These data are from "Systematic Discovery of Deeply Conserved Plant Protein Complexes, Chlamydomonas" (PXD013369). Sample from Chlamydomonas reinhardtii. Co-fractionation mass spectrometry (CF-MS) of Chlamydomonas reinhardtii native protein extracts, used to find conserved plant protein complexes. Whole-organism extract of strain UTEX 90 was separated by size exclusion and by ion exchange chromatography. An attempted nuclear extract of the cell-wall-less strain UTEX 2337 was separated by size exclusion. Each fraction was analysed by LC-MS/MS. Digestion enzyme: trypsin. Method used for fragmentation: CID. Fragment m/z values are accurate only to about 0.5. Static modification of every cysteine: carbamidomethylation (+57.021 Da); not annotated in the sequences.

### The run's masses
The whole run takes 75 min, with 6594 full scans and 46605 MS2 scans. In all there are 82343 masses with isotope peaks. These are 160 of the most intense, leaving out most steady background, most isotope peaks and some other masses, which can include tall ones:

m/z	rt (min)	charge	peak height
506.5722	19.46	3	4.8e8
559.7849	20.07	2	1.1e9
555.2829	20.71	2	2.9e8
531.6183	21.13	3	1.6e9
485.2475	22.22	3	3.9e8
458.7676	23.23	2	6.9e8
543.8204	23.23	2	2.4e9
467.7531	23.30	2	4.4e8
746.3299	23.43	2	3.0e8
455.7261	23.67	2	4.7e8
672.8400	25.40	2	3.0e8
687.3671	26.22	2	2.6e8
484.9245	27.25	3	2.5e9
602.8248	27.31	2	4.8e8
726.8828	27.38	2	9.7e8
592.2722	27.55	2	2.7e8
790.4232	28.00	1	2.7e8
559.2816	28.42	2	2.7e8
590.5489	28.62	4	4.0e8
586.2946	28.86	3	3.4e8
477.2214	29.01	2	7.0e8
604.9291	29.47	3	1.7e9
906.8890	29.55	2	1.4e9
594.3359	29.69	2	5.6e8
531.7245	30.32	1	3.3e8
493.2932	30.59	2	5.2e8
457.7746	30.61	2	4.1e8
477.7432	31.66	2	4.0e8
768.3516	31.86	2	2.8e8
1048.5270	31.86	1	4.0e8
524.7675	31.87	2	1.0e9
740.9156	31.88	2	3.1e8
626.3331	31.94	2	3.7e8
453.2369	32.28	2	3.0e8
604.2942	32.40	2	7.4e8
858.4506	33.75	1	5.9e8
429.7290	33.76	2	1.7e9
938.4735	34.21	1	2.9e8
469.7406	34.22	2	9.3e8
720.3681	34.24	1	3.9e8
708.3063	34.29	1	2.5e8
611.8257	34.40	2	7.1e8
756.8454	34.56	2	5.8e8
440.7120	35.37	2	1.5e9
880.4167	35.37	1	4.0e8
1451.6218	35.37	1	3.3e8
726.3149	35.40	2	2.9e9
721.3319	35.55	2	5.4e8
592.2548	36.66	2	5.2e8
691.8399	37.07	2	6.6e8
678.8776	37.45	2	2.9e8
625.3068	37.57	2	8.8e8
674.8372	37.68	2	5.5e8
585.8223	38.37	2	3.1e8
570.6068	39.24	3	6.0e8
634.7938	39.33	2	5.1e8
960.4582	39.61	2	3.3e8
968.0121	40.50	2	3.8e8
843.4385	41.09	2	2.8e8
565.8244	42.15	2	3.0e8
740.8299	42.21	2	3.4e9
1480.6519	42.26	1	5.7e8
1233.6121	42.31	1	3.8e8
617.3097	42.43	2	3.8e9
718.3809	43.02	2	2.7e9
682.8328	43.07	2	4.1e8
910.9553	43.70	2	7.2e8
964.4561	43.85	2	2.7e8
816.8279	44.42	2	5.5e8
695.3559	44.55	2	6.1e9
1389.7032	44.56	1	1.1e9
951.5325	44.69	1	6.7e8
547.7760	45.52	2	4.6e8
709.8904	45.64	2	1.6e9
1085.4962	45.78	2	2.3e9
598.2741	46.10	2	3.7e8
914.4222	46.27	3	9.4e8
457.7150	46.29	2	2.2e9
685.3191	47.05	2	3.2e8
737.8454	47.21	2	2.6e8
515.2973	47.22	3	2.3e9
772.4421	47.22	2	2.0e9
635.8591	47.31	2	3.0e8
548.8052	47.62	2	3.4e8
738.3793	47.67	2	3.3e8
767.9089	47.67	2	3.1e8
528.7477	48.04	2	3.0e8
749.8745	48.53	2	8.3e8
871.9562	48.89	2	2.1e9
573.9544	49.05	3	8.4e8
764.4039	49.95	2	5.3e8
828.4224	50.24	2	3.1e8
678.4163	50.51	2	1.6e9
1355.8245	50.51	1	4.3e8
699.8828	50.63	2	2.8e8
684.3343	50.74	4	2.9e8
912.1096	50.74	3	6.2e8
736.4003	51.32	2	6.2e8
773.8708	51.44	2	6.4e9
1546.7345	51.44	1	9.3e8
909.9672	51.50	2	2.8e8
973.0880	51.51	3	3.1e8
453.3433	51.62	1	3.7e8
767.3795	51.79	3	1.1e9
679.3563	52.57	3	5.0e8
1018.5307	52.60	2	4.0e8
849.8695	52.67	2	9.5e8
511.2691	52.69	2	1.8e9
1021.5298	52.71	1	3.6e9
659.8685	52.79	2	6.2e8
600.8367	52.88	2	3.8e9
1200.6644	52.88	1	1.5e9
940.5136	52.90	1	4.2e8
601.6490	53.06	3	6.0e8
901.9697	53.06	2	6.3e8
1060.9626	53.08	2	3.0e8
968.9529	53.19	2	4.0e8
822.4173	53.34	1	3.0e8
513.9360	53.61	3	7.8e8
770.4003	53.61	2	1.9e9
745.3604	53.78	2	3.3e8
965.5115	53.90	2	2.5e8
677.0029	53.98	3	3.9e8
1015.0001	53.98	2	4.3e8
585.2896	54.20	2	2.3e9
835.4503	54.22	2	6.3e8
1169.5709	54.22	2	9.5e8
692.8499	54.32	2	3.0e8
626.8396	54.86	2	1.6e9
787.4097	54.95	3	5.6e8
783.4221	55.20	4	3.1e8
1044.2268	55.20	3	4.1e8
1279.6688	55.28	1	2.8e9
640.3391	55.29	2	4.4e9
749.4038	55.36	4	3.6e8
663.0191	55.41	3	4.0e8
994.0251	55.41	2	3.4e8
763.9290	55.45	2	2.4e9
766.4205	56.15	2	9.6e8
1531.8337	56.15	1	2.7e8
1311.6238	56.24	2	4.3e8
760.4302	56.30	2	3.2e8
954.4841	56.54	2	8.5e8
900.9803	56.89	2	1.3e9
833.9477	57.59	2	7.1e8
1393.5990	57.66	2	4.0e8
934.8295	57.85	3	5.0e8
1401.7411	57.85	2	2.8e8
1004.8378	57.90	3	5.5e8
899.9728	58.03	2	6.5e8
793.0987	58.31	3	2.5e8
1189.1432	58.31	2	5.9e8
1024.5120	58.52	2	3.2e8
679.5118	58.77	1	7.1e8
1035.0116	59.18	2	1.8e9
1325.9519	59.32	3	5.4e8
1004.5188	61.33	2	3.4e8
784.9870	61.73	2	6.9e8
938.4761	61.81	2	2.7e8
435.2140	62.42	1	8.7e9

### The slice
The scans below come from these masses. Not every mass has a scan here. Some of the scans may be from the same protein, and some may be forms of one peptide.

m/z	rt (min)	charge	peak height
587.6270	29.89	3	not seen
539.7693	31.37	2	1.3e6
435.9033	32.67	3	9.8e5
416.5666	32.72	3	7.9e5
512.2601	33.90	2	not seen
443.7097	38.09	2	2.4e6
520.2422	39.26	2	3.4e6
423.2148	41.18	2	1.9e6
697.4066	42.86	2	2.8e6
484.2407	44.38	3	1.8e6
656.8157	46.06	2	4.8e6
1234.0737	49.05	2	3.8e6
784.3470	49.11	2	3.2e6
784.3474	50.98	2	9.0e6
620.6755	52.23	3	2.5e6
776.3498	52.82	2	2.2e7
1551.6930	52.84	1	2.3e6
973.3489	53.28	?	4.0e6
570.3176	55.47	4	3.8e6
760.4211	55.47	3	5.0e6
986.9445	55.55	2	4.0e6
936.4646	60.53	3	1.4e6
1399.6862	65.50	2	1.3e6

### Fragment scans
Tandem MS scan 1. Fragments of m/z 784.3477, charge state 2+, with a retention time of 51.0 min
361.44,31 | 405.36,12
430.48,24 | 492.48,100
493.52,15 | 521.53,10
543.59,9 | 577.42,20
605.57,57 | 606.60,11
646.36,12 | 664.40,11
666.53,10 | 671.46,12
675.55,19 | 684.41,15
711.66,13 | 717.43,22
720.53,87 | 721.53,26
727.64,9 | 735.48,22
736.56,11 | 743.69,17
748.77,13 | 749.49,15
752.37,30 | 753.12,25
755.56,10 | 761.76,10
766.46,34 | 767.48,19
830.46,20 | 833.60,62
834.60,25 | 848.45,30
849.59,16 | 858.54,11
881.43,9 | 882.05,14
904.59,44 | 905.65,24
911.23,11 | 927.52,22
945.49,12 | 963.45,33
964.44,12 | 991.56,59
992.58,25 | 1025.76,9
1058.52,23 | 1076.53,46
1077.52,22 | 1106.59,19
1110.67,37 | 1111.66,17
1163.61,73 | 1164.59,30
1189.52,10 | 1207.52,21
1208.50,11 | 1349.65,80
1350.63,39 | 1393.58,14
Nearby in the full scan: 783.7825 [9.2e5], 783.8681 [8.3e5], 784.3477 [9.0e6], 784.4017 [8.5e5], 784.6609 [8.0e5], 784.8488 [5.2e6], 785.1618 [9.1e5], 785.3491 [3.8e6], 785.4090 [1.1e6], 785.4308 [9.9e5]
Best hit: AM(+15.99)GEGDSALDIMWR - near certain, 99%
Protein: 40S ribosomal protein S21 (CHLRE_03g203450v5, A8IXG3)
Annotation: {"y_2": 361.44, "y_3": 492.48, "y_4": 605.57, "y_5": 720.53, "y_6": 833.60, "y_7": 904.59, "y_8": 991.56, "y_9": 1106.59, "y_10": 1163.61, "y_12": 1349.65, "y_12 2+": 675.55, "b_4": 405.36, "b_6": 577.42, "b_7": 664.40, "b_8": 735.48, "b_9": 848.45, "b_10": 963.45, "b_11": 1076.53, "b_12": 1207.52, "b_13": 1393.58, "b_7-H2O": 646.36, "b_8-H2O": 717.43, "b_9-H2O": 830.46, "b_10-H2O": 945.49, "b_11-H2O": 1058.52, "b_12-H2O": 1189.52, "y_3 isotope": 493.52, "y_4 isotope": 606.60, "y_5 isotope": 721.53, "b_8 isotope": 736.56, "y_6 isotope": 834.60, "b_9 isotope": 849.59, "y_7 isotope": 905.65, "b_10 isotope": 964.44, "y_8 isotope": 992.58, "b_11 isotope": 1077.52, "y_10 isotope": 1164.59, "b_12 isotope": 1208.50, "y_12 isotope": 1350.63}

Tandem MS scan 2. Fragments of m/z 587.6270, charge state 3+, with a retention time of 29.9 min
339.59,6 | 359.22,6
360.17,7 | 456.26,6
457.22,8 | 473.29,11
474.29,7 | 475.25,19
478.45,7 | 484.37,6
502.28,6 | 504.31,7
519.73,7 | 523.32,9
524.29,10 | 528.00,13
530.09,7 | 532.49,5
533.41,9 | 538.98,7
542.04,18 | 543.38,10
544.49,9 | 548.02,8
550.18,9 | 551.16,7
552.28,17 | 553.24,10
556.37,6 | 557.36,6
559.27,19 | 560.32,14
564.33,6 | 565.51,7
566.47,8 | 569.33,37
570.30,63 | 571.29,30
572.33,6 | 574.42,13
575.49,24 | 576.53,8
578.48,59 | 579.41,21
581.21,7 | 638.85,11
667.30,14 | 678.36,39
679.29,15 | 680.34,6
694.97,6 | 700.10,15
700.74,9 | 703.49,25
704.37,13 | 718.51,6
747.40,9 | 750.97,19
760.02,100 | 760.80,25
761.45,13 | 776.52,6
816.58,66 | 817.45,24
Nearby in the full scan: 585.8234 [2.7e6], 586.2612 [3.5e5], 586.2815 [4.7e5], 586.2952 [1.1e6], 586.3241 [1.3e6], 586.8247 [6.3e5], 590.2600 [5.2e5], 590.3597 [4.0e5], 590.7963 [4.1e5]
Best hit: KILEEACTHPFCVR at M+1 - near certain, 99%
Protein: cGMP-dependent protein kinase (CPKG1, Q695H0)
Annotation: {"y_5": 678.36, "y_9 2+": 574.42, "y_10 2+": 638.85, "y_11 2+": 703.49, "y_12 2+": 760.02, "y_13 2+": 816.58, "b_4": 484.37, "b_8 2+": 473.29, "b_9 2+": 542.04, "y_5 isotope": 679.29}

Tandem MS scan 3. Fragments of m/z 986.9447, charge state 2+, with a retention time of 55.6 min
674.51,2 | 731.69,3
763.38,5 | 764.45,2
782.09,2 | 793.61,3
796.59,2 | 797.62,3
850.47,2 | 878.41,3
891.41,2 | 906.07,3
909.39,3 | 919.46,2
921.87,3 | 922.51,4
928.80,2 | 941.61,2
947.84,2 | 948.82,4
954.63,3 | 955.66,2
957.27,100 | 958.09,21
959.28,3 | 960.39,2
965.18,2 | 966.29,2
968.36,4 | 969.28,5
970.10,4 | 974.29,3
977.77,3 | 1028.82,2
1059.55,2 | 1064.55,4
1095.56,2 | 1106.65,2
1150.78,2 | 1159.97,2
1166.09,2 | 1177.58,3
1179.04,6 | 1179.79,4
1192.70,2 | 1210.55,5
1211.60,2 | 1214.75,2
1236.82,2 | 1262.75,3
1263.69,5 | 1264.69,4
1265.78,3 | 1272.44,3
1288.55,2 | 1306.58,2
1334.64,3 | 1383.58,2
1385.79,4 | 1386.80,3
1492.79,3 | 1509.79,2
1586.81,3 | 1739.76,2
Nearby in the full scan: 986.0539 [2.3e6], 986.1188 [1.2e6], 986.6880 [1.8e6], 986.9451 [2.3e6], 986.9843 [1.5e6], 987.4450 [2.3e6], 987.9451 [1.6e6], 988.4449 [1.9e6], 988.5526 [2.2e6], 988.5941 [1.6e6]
Best hit: HSQQWELWDWIDDSK - very likely, 90%
Protein: cGMP-dependent protein kinase (CPKG1, Q695H0)
Annotation: {"y_6": 763.38, "y_7": 878.41, "y_8": 1064.55, "y_9": 1177.58, "y_10": 1306.58, "b_7": 909.39, "b_8": 1095.56, "b_9": 1210.55, "b_11": 1509.79, "b_13": 1739.76, "b_7-H2O": 891.41, "y_6 isotope": 764.45, "b_9 isotope": 1211.60}

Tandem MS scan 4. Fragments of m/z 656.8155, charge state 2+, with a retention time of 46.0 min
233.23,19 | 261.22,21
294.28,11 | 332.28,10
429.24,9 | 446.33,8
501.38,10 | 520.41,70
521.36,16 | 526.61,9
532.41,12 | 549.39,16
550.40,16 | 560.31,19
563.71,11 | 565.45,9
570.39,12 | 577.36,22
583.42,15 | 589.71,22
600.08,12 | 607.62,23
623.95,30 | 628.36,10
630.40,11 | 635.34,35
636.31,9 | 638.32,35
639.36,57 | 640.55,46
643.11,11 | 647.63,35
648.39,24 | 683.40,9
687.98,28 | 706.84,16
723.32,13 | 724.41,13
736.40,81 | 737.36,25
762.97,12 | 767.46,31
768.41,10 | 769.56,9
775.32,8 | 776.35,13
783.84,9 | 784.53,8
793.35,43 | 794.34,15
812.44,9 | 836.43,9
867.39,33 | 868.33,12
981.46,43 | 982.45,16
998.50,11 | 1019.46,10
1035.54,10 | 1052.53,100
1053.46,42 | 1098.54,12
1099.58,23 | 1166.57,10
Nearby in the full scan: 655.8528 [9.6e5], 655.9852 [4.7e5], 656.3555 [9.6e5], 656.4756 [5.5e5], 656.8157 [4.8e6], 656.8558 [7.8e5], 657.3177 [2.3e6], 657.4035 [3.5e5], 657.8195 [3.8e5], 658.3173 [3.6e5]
Best hit: FLANMTDPEFK - near certain, 99%
Protein: cGMP-dependent protein kinase (CPKG1, Q695H0)
Annotation: {"y_2": 294.28, "y_4": 520.41, "y_5": 635.34, "y_6": 736.40, "y_7": 867.39, "y_8": 981.46, "y_9": 1052.53, "y_10 2+": 583.42, "b_2": 261.22, "b_3": 332.28, "b_4": 446.33, "b_5": 577.36, "b_7": 793.35, "b_9": 1019.46, "b_10": 1166.57, "y_9-NH3": 1035.54, "b_4-NH3": 429.24, "b_5-NH3": 560.31, "b_7-H2O": 775.32, "b_7-NH3": 776.35, "a_2": 233.23, "precursor-H2O 2+": 647.63, "y_4 isotope": 521.36, "y_5 isotope": 636.31, "y_6 isotope": 737.36, "b_7 isotope": 794.34, "y_7 isotope": 868.33, "y_8 isotope": 982.45, "y_9 isotope": 1053.46}

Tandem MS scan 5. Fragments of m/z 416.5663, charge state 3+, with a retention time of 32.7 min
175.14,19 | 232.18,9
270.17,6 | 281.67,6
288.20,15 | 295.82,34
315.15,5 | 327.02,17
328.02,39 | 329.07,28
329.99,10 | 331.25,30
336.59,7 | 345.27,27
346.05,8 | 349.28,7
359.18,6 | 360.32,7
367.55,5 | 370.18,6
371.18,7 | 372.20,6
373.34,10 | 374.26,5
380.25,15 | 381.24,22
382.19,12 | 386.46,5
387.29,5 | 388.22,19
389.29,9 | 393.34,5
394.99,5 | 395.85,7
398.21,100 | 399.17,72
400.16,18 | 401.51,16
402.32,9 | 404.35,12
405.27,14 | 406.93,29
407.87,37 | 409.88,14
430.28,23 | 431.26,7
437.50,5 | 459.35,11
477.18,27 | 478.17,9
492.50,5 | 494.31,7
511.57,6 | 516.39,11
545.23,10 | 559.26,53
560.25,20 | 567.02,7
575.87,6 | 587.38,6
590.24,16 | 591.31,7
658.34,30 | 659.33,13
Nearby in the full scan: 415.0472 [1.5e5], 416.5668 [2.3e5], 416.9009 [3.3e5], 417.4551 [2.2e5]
Best hit: PQNHLVEVVGR - near certain, 99%
Protein: cGMP-dependent protein kinase (CPKG1, Q695H0)
Annotation: {"y_1": 175.14, "y_2": 232.18, "y_3": 331.25, "y_4": 430.28, "y_5": 559.26, "y_6": 658.34, "y_10 2+": 575.87, "b_4": 477.18, "b_5": 590.24, "b_5 2+": 295.82, "b_6 2+": 345.27, "b_7 2+": 409.88, "b_8 2+": 459.35, "y_4 isotope": 431.26, "b_4 isotope": 478.17, "y_5 isotope": 560.25, "b_5 isotope": 591.31, "y_6 isotope": 659.33}

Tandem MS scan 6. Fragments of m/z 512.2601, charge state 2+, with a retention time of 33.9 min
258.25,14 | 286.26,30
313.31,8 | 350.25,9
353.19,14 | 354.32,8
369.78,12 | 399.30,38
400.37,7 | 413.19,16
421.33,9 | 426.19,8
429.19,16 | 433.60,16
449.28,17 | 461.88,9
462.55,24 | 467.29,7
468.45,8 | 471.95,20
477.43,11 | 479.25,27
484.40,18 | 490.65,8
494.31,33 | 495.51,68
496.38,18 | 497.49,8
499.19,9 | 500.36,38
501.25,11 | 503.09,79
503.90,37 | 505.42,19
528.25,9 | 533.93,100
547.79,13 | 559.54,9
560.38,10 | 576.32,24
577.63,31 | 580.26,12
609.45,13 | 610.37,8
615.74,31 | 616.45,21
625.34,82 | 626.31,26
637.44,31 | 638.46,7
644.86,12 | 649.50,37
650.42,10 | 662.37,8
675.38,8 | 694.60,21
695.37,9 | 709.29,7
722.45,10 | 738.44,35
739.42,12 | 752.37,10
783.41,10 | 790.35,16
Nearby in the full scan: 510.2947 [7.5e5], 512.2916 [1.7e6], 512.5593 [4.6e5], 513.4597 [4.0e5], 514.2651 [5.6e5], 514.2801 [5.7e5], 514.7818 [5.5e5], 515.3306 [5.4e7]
Best hit: none found

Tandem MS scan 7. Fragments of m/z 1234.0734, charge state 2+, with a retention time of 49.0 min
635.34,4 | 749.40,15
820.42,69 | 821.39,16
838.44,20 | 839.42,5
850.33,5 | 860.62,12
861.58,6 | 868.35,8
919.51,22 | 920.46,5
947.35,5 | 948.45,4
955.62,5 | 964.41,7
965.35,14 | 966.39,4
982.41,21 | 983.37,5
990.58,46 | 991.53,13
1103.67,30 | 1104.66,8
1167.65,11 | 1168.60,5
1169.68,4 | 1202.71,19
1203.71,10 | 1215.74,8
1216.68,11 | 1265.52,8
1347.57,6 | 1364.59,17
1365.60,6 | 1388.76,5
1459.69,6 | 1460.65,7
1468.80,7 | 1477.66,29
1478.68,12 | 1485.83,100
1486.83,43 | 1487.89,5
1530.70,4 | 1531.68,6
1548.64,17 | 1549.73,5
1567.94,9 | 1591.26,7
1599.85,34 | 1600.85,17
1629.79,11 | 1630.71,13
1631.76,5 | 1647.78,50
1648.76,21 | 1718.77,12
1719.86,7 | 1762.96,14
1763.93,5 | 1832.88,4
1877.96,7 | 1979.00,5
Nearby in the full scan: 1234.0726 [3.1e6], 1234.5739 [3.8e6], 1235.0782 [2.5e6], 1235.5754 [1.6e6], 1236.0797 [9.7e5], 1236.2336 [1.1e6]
Best hit: ACEQTDYNPGEVIAVANSSVTNK - near certain, 99%
Protein: cGMP-dependent protein kinase (CPKG1, Q695H0)
Annotation: {"y_6": 635.34, "y_7": 749.40, "y_8": 820.42, "y_9": 919.51, "y_10": 990.58, "y_11": 1103.67, "y_12": 1202.71, "y_14": 1388.76, "y_15": 1485.83, "y_16": 1599.85, "y_17": 1762.96, "y_18": 1877.96, "y_19": 1979.00, "b_7": 868.35, "b_8": 982.41, "b_11": 1265.52, "b_12": 1364.59, "b_13": 1477.66, "b_14": 1548.64, "b_15": 1647.78, "b_16": 1718.77, "b_17": 1832.88, "y_15-NH3": 1468.80, "b_7-H2O": 850.33, "b_8-H2O": 964.41, "b_8-NH3": 965.35, "b_12-NH3": 1347.57, "b_13-H2O": 1459.69, "b_13-NH3": 1460.65, "b_14-H2O": 1530.70, "b_14-NH3": 1531.68, "b_15-H2O": 1629.79, "b_15-NH3": 1630.71, "y_8 isotope": 821.39, "y_9 isotope": 920.46, "b_8-NH3 isotope": 966.39, "b_8 isotope": 983.37, "y_10 isotope": 991.53, "y_11 isotope": 1104.66, "y_12 isotope": 1203.71, "b_12 isotope": 1365.60, "b_13 isotope": 1478.68, "y_15 isotope": 1486.83, "b_14 isotope": 1549.73, "y_16 isotope": 1600.85, "b_15-NH3 isotope": 1631.76, "b_15 isotope": 1648.76, "b_16 isotope": 1719.86, "y_17 isotope": 1763.93}

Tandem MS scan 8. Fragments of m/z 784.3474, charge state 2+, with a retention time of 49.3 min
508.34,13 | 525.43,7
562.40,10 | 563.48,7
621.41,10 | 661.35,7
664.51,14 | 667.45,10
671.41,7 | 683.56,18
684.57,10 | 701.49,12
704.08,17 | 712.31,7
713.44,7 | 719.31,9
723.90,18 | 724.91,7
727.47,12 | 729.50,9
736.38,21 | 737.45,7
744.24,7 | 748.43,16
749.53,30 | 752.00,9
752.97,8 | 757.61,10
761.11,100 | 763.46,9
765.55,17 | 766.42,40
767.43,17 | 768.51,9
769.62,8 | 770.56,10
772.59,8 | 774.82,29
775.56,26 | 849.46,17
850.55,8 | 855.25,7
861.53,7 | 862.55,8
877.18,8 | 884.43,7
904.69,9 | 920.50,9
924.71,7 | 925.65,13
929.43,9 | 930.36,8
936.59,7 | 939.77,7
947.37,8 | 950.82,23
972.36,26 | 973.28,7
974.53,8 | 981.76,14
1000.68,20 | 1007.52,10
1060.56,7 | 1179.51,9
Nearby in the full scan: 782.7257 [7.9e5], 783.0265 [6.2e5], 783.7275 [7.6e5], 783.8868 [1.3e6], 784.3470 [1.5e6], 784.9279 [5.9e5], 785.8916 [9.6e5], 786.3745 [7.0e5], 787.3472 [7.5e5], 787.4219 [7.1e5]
Best hit: AMGEGDSALDIM(+15.99)WR - near certain, 98%
Protein: 40S ribosomal protein S21 (CHLRE_03g203450v5, A8IXG3)
Annotation: {"y_3": 508.34, "y_4": 621.41, "y_5": 736.38, "y_6": 849.46, "y_7": 920.50, "y_8": 1007.52, "y_10": 1179.51, "y_12 2+": 683.56, "b_8": 719.31, "b_10": 947.37, "b_11": 1060.56, "b_10-H2O": 929.43, "precursor-H2O 2+": 775.56, "y_5 isotope": 737.45, "y_6 isotope": 850.55}

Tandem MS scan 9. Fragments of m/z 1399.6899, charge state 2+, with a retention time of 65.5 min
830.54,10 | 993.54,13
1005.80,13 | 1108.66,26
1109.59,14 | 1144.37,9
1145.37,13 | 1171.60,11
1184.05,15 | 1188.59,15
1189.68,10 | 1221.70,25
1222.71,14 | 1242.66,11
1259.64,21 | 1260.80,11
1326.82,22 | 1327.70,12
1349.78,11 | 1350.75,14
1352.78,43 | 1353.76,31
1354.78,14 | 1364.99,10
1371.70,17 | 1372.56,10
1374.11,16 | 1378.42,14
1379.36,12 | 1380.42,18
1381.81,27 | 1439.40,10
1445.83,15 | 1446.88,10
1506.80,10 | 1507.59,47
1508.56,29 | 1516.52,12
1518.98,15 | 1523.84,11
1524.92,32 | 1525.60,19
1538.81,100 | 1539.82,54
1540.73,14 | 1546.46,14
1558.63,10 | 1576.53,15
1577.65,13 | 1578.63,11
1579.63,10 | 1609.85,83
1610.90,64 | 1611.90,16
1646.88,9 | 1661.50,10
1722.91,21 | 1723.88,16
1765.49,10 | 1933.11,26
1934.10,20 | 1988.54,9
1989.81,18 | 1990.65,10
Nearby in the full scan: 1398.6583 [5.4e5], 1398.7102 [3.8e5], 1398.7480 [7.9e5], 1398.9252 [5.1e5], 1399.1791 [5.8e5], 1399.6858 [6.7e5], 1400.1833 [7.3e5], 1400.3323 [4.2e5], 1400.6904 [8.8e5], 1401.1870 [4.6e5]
Best hit: EFMDLDNPLLAWMLDYDAVSAVIR at M+1 - very likely, 90%
Protein: cGMP-dependent protein kinase (CPKG1, Q695H0)
Annotation: {"y_8": 830.54, "y_9": 993.54, "y_10": 1108.66, "y_11": 1221.70, "y_12": 1352.78, "y_13": 1538.81, "y_14": 1609.85, "y_15": 1722.91, "y_17": 1933.11, "b_10": 1188.59, "b_11": 1259.64, "b_12": 1445.83, "b_10-NH3": 1171.60, "b_11-NH3": 1242.66, "y_10 isotope": 1109.59, "b_10 isotope": 1189.68, "y_11 isotope": 1222.71, "b_11 isotope": 1260.80, "y_12 isotope": 1353.76, "b_12 isotope": 1446.88, "y_13 isotope": 1539.82, "y_14 isotope": 1610.90, "y_15 isotope": 1723.88, "y_17 isotope": 1934.10}

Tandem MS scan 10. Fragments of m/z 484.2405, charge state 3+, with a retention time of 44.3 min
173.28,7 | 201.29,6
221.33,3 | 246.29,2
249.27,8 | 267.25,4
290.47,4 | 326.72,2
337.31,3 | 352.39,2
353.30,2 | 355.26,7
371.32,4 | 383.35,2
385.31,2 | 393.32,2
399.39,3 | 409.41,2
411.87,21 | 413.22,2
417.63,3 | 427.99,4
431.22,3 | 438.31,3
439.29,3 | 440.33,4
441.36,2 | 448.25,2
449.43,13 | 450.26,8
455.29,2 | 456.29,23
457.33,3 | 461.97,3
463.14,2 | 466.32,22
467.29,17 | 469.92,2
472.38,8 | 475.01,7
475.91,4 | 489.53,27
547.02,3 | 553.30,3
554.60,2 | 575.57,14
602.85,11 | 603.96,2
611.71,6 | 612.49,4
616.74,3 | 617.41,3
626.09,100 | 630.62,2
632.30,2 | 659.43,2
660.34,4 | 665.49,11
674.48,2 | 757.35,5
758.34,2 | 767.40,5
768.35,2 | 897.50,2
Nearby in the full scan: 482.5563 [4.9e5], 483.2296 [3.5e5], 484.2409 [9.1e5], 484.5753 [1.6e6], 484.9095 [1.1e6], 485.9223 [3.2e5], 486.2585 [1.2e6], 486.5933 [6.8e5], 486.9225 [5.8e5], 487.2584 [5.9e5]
Best hit: SLTGDPWDTFRR - near certain, 99%
Protein: cGMP-dependent protein kinase (CPKG1, Q695H0)
Annotation: {"y_7 2+": 489.53, "y_9 2+": 575.57, "y_10 2+": 626.09, "b_2": 201.29, "b_7": 757.35, "y_11-H2O 3+": 449.43, "b_5-H2O": 456.29, "y_10-H2O 3+ or y_10-NH3 3+": 411.87, "b_5-H2O isotope": 457.33, "b_7 isotope": 758.34}

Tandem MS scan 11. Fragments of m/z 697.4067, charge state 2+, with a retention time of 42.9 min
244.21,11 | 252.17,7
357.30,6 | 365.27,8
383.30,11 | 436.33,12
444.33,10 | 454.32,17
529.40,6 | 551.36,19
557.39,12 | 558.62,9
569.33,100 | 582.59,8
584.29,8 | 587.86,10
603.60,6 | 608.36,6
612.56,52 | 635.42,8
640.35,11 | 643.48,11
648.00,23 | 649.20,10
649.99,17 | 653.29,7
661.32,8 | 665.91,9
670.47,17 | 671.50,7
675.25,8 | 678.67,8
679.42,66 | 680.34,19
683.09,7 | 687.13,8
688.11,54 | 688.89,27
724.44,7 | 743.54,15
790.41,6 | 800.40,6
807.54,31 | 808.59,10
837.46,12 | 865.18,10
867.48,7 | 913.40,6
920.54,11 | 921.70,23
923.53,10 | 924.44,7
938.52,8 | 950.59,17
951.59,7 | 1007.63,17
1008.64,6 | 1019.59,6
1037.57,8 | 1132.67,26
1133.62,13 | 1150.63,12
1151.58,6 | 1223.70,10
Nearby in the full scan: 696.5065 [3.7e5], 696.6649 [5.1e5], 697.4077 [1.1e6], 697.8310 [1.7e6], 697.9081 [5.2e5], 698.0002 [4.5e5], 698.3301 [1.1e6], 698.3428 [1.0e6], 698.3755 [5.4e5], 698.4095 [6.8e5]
Best hit: VASESLHLLSLPK - near certain, 99%
Protein: cGMP-dependent protein kinase (CPKG1, Q695H0)
Annotation: {"y_2": 244.21, "y_3": 357.30, "y_4": 444.33, "y_5": 557.39, "y_6": 670.47, "y_7": 807.54, "y_8": 920.54, "y_9": 1007.63, "y_11": 1223.70, "y_11 2+": 612.56, "y_12 2+": 648.00, "b_7": 724.44, "b_8": 837.46, "b_9": 950.59, "b_10": 1037.57, "b_11": 1150.63, "y_7-NH3": 790.41, "b_10-H2O": 1019.59, "b_11-H2O": 1132.67, "b_6-H2O or y_10 2+": 569.33, "precursor-H2O 2+": 688.11, "y_6 isotope": 671.50, "y_7 isotope": 808.59, "b_9 isotope": 951.59, "y_9 isotope": 1008.64, "b_11-H2O isotope": 1133.62, "b_11 isotope": 1151.58}

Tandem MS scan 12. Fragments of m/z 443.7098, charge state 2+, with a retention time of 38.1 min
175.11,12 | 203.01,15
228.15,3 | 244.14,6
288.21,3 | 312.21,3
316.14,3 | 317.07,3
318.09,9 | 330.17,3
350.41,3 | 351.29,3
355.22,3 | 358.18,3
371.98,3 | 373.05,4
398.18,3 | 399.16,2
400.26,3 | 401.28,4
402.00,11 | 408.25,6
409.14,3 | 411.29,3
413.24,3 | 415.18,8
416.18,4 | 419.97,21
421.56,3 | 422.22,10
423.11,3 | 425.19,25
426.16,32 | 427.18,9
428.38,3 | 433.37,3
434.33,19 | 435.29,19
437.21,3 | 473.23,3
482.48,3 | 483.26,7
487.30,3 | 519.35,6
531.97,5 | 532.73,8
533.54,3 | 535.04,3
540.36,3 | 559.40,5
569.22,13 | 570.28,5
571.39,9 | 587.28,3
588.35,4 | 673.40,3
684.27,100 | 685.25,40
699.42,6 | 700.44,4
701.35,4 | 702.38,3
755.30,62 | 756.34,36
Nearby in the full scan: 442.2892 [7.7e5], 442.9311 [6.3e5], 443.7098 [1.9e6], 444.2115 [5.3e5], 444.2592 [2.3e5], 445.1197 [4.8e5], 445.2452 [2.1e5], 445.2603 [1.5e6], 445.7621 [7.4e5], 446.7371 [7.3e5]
Best hit: MADFGFAK - very likely, 95%
Protein: cGMP-dependent protein kinase (CPKG1, Q695H0)
Annotation: {"y_4": 422.22, "y_5": 569.22, "y_6": 684.27, "y_7": 755.30, "b_2": 203.01, "b_3": 318.09, "a_2": 175.11, "y_4 isotope": 423.11, "y_5 isotope": 570.28, "y_6 isotope": 685.25, "y_7 isotope": 756.34}

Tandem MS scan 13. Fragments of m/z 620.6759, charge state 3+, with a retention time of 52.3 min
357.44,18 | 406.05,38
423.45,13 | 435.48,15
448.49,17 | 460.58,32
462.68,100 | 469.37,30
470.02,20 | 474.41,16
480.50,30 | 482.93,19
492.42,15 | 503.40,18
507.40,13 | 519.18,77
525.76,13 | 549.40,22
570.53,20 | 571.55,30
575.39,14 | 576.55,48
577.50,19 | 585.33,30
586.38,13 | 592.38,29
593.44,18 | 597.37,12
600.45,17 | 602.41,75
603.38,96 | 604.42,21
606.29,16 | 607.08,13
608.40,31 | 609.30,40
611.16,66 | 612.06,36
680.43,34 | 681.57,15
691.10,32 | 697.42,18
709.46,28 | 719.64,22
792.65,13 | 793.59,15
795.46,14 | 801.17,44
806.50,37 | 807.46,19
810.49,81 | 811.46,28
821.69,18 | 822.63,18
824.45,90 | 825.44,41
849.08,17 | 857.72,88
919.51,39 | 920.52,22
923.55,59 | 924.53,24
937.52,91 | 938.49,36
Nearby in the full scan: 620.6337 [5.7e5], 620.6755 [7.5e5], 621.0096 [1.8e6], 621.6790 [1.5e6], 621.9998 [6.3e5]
Best hit: DLKPENLLLDTQGYIK - near certain, 99%
Protein: cGMP-dependent protein kinase (CPKG1, Q695H0)
Annotation: {"y_5": 608.40, "y_6": 709.46, "y_7": 824.45, "y_8": 937.52, "y_8 2+": 469.37, "y_9 2+": 525.76, "b_6": 697.42, "b_7": 810.49, "b_8": 923.55, "b_8 2+": 462.68, "b_9 2+": 519.18, "b_10 2+": 576.55, "b_12 2+": 691.10, "b_13 2+": 719.64, "b_14 2+": 801.17, "b_15 2+": 857.72, "b_7 isotope": 811.46, "y_7 isotope": 825.44, "b_8 isotope": 924.53, "y_8 isotope": 938.49}

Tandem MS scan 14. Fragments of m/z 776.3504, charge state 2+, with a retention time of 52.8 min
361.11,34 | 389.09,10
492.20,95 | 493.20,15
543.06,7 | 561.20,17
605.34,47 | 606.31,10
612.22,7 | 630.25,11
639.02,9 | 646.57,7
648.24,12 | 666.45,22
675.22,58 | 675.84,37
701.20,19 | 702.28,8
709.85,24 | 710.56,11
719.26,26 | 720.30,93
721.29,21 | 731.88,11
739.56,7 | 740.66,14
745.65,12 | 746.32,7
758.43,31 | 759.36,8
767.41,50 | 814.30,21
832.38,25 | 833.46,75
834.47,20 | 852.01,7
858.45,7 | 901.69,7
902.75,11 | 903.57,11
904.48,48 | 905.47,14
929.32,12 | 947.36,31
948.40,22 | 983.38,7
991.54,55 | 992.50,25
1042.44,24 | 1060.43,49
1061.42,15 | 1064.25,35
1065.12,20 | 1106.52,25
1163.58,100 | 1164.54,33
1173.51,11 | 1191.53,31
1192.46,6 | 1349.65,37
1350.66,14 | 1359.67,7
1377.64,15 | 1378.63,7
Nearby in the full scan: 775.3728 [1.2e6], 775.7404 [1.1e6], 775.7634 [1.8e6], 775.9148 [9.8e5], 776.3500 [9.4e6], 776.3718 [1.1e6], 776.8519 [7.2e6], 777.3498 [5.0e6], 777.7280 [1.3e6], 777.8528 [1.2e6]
Relative to scan 8, this peptide measures about 15.99 Da lighter. Recurring here: scan 8's b_8, b_10 and b_11. Moved by the same mass: scan 8's y_3 to 492.20, y_4 to 605.34, y_5 to 720.30, y_6 to 833.46, y_7 to 904.48.
Best hit: AMGEGDSALDIMWR - near certain, 99%
Protein: 40S ribosomal protein S21 (CHLRE_03g203450v5, A8IXG3)
Annotation: {"y_2": 361.11, "y_3": 492.20, "y_4": 605.34, "y_5": 720.30, "y_6": 833.46, "y_7": 904.48, "y_8": 991.54, "y_9": 1106.52, "y_10": 1163.58, "y_12": 1349.65, "y_12 2+": 675.22, "b_4": 389.09, "b_6": 561.20, "b_7": 648.24, "b_8": 719.26, "b_9": 832.38, "b_10": 947.36, "b_11": 1060.43, "b_12": 1191.53, "b_13": 1377.64, "y_12-H2O 2+": 666.45, "y_13-H2O 2+": 731.88, "b_6-H2O": 543.06, "b_7-H2O": 630.25, "b_8-H2O": 701.20, "b_9-H2O": 814.30, "b_10-H2O": 929.32, "b_11-H2O": 1042.44, "b_12-H2O": 1173.51, "b_13-H2O": 1359.67, "precursor-H2O 2+": 767.41, "y_3 isotope": 493.20, "y_4 isotope": 606.31, "b_8-H2O isotope": 702.28, "y_5 isotope": 721.29, "y_6 isotope": 834.47, "y_7 isotope": 905.47, "b_10 isotope": 948.40, "y_8 isotope": 992.50, "b_11 isotope": 1061.42, "y_10 isotope": 1164.54, "b_12 isotope": 1192.46, "y_12 isotope": 1350.66, "b_13 isotope": 1378.63}

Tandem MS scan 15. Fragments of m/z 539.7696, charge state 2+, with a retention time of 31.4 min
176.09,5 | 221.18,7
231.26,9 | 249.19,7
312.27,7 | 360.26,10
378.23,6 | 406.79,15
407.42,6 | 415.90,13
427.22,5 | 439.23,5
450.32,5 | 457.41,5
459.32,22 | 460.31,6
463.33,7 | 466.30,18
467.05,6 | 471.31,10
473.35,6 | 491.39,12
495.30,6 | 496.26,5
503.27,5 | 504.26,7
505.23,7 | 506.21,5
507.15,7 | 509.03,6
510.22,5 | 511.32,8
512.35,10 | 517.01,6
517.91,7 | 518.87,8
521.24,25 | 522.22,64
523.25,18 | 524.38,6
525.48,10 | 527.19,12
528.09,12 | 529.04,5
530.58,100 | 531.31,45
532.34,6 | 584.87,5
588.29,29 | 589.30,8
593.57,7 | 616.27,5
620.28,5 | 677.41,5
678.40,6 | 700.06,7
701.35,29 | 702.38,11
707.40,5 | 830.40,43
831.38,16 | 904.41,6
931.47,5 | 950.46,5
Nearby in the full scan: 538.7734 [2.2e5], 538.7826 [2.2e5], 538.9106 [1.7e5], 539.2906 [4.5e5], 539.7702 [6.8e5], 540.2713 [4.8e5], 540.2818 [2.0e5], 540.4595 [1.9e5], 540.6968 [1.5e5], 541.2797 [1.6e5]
Best hit: FTELEFHR - near certain, 99%
Protein: cGMP-dependent protein kinase (CPKG1, Q695H0)
Annotation: {"y_2": 312.27, "y_3": 459.32, "y_4": 588.29, "y_5": 701.35, "y_6": 830.40, "y_6 2+": 415.90, "y_7": 931.47, "y_7 2+": 466.30, "b_2": 249.19, "b_3": 378.23, "b_4": 491.39, "b_5": 620.28, "b_7": 904.41, "y_6-H2O 2+": 406.79, "b_3-H2O": 360.26, "a_2": 221.18, "precursor-H2O 2+": 530.58, "y_3 isotope": 460.31, "y_4 isotope": 589.30, "y_5 isotope": 702.38, "y_6 isotope": 831.38}

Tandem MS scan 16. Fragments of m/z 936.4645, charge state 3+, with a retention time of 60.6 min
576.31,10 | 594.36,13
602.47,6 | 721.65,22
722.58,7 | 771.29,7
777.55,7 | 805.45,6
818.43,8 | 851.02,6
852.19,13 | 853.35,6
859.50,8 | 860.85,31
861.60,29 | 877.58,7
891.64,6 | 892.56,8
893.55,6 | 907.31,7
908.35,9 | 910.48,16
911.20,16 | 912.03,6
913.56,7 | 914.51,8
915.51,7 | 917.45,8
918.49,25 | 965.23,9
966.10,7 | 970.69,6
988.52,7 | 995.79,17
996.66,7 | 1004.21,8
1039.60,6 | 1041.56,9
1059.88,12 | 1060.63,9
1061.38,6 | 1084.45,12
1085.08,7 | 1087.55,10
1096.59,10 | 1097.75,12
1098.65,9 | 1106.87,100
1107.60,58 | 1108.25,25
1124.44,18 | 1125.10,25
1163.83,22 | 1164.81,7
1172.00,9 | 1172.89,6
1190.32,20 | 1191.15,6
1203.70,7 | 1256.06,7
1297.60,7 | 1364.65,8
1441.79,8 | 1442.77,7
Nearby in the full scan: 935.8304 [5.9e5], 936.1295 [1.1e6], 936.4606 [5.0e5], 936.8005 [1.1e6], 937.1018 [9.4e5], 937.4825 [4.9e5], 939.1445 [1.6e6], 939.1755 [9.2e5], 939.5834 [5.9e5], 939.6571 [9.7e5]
Best hit: no reliable match

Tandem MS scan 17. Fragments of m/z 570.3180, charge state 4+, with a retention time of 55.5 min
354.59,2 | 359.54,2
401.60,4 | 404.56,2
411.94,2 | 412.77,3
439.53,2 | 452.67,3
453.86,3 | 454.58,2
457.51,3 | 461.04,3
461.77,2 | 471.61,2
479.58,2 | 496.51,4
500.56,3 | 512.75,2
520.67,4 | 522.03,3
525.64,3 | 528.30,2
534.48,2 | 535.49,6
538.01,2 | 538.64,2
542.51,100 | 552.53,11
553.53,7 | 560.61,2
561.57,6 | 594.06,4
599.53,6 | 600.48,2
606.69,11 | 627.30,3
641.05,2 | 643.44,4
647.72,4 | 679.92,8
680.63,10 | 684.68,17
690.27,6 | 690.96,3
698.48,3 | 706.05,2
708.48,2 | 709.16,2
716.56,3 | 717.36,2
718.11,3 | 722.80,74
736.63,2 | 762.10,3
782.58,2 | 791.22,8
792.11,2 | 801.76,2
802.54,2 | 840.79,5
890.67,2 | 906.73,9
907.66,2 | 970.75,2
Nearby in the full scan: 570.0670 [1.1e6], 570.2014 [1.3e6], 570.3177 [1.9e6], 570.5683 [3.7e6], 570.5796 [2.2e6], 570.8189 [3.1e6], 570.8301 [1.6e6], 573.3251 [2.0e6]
Best hit: IPQKPGWLFGDVALLFHSPR - near certain, 99%
Protein: cGMP-dependent protein kinase (CPKG1, Q695H0)
Annotation: {"y_5": 643.44, "y_11 2+": 606.69, "y_12 2+": 679.92, "y_13 2+": 736.63, "y_16 2+": 906.73, "y_19 3+": 722.80, "b_14 2+": 762.10}

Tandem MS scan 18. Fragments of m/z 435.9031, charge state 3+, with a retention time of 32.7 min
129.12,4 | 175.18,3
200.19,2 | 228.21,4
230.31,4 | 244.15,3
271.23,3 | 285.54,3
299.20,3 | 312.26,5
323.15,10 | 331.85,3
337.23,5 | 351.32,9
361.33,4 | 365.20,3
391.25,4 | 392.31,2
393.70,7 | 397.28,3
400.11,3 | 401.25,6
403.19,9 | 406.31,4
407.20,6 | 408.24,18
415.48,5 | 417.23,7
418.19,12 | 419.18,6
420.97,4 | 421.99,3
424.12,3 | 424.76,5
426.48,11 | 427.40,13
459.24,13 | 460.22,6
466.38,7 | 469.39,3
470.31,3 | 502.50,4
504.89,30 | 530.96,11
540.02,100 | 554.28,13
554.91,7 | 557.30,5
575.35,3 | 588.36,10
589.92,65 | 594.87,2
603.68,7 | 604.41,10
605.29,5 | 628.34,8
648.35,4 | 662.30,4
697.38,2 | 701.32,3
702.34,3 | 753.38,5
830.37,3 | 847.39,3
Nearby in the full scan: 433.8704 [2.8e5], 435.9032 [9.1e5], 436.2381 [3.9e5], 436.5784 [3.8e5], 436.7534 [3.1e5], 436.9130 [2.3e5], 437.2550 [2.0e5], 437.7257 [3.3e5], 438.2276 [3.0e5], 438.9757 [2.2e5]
Relative to scan 15, the neutral mass is about 227.16 Da heavier. Shared peaks include scan 15's y_2, y_3, y_4 and y_7 2+. Shifted by that mass: that scan's b_5 to 847.39 (b_7 here).
Best hit: VKFTELEFHR - near certain, 99%
Protein: cGMP-dependent protein kinase (CPKG1, Q695H0)
Annotation: {"y_1": 175.18, "y_2": 312.26, "y_3": 459.24, "y_4": 588.36, "y_7 2+": 466.38, "y_8 2+": 540.02, "y_9 3+": 403.19, "b_2": 228.21, "b_7": 847.39, "y_8-H2O 2+": 530.96, "a_2": 200.19}

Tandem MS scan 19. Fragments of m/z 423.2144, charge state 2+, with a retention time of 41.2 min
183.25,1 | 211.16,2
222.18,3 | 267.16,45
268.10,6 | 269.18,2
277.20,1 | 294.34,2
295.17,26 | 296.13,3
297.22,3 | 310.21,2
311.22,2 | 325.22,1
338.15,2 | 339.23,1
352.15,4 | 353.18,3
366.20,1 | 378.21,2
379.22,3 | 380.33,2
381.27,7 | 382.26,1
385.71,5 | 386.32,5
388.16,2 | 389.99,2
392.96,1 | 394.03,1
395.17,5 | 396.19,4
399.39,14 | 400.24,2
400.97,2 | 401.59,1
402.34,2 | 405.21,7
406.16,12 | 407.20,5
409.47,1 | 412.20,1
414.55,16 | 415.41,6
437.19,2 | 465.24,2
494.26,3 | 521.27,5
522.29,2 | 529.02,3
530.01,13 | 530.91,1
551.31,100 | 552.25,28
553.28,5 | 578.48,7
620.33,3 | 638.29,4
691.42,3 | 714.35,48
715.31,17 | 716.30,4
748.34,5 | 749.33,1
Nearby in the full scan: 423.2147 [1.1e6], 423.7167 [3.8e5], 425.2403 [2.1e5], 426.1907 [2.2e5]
Best hit: MYGISFK - near certain, 99%
Protein: cGMP-dependent protein kinase (CPKG1, Q695H0)
Annotation: {"y_2": 294.34, "y_3": 381.27, "y_4": 494.26, "y_5": 551.31, "y_6": 714.35, "b_2": 295.17, "b_3": 352.15, "b_4": 465.24, "a_2": 267.16, "a_4": 437.19, "precursor-H2O 2+": 414.55, "y_3 isotope": 382.26, "y_6 isotope": 715.31}

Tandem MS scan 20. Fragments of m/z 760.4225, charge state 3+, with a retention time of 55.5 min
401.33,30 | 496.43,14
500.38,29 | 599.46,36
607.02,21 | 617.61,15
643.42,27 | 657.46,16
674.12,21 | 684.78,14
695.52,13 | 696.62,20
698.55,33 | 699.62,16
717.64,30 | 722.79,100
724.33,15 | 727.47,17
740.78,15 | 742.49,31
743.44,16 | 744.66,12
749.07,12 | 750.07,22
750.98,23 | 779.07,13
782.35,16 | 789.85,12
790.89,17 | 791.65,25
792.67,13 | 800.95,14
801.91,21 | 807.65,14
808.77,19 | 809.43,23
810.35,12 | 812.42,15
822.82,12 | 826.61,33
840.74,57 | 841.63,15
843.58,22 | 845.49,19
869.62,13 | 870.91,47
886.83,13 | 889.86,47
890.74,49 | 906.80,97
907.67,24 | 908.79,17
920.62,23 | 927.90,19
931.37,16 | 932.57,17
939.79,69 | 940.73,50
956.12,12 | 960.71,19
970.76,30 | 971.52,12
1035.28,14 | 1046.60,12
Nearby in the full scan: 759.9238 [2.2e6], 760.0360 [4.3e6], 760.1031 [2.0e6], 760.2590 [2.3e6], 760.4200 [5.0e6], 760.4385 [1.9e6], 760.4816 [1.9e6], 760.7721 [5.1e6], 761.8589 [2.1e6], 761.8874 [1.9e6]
Best hit: IPQKPGWLFGDVALLFHSPR at M+1 - likely, 65%
Protein: cGMP-dependent protein kinase (CPKG1, Q695H0), if the peptide is right
Annotation: {"y_4": 496.43, "y_5": 643.42, "y_7": 869.62, "y_16 2+": 906.80, "y_17 2+": 970.76, "y_19 3+": 722.79, "b_7": 807.65, "b_8": 920.62, "b_17 2+": 960.71}

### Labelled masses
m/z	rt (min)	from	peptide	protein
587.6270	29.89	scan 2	KILEEACTHPFCVR at M+1	CPKG1
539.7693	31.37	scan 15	FTELEFHR	CPKG1
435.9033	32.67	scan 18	VKFTELEFHR	CPKG1
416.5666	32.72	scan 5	PQNHLVEVVGR	CPKG1
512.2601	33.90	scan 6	unassigned	-
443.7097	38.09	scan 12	MADFGFAK	CPKG1
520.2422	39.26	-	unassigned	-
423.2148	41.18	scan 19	MYGISFK	CPKG1
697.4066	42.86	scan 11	VASESLHLLSLPK	CPKG1
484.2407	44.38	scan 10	SLTGDPWDTFRR	CPKG1
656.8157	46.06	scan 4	FLANMTDPEFK	CPKG1
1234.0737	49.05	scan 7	ACEQTDYNPGEVIAVANSSVTNK	CPKG1
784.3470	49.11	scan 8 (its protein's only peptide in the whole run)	AMGEGDSALDIM(+15.99)WR	40S ribosomal protein S21 (A8IXG3) (rests on one peptide)
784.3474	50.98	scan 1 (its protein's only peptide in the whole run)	AM(+15.99)GEGDSALDIMWR	40S ribosomal protein S21 (A8IXG3) (rests on one peptide)
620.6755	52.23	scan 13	DLKPENLLLDTQGYIK	CPKG1
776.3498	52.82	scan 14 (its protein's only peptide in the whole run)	AMGEGDSALDIMWR	40S ribosomal protein S21 (A8IXG3) (rests on one peptide)
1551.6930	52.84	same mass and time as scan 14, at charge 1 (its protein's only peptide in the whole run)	AMGEGDSALDIMWR	40S ribosomal protein S21 (A8IXG3) (rests on one peptide)
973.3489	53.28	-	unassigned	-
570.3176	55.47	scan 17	IPQKPGWLFGDVALLFHSPR	CPKG1
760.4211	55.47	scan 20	IPQKPGWLFGDVALLFHSPR at M+1 (uncertain)	CPKG1, if the peptide is right
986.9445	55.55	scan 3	HSQQWELWDWIDDSK	CPKG1
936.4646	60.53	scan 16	unassigned	-
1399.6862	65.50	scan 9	EFMDLDNPLLAWMLDYDAVSAVIR at M+1	CPKG1

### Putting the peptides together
- Scans 2, 3, 4, 5, 7, 9, 10, 11, 12, 13, 15, 17, 18 and 19: 14 peptides of cGMP-dependent protein kinase (CPKG1, Q695H0). These scans cover residues 171-188, 241-260, 400-423, 514-526, 554-564, 569-591, 698-707, 753-766, 827-850, 902-913 and 1013-1027 of its 1027 residues. Scan 20 may belong here too.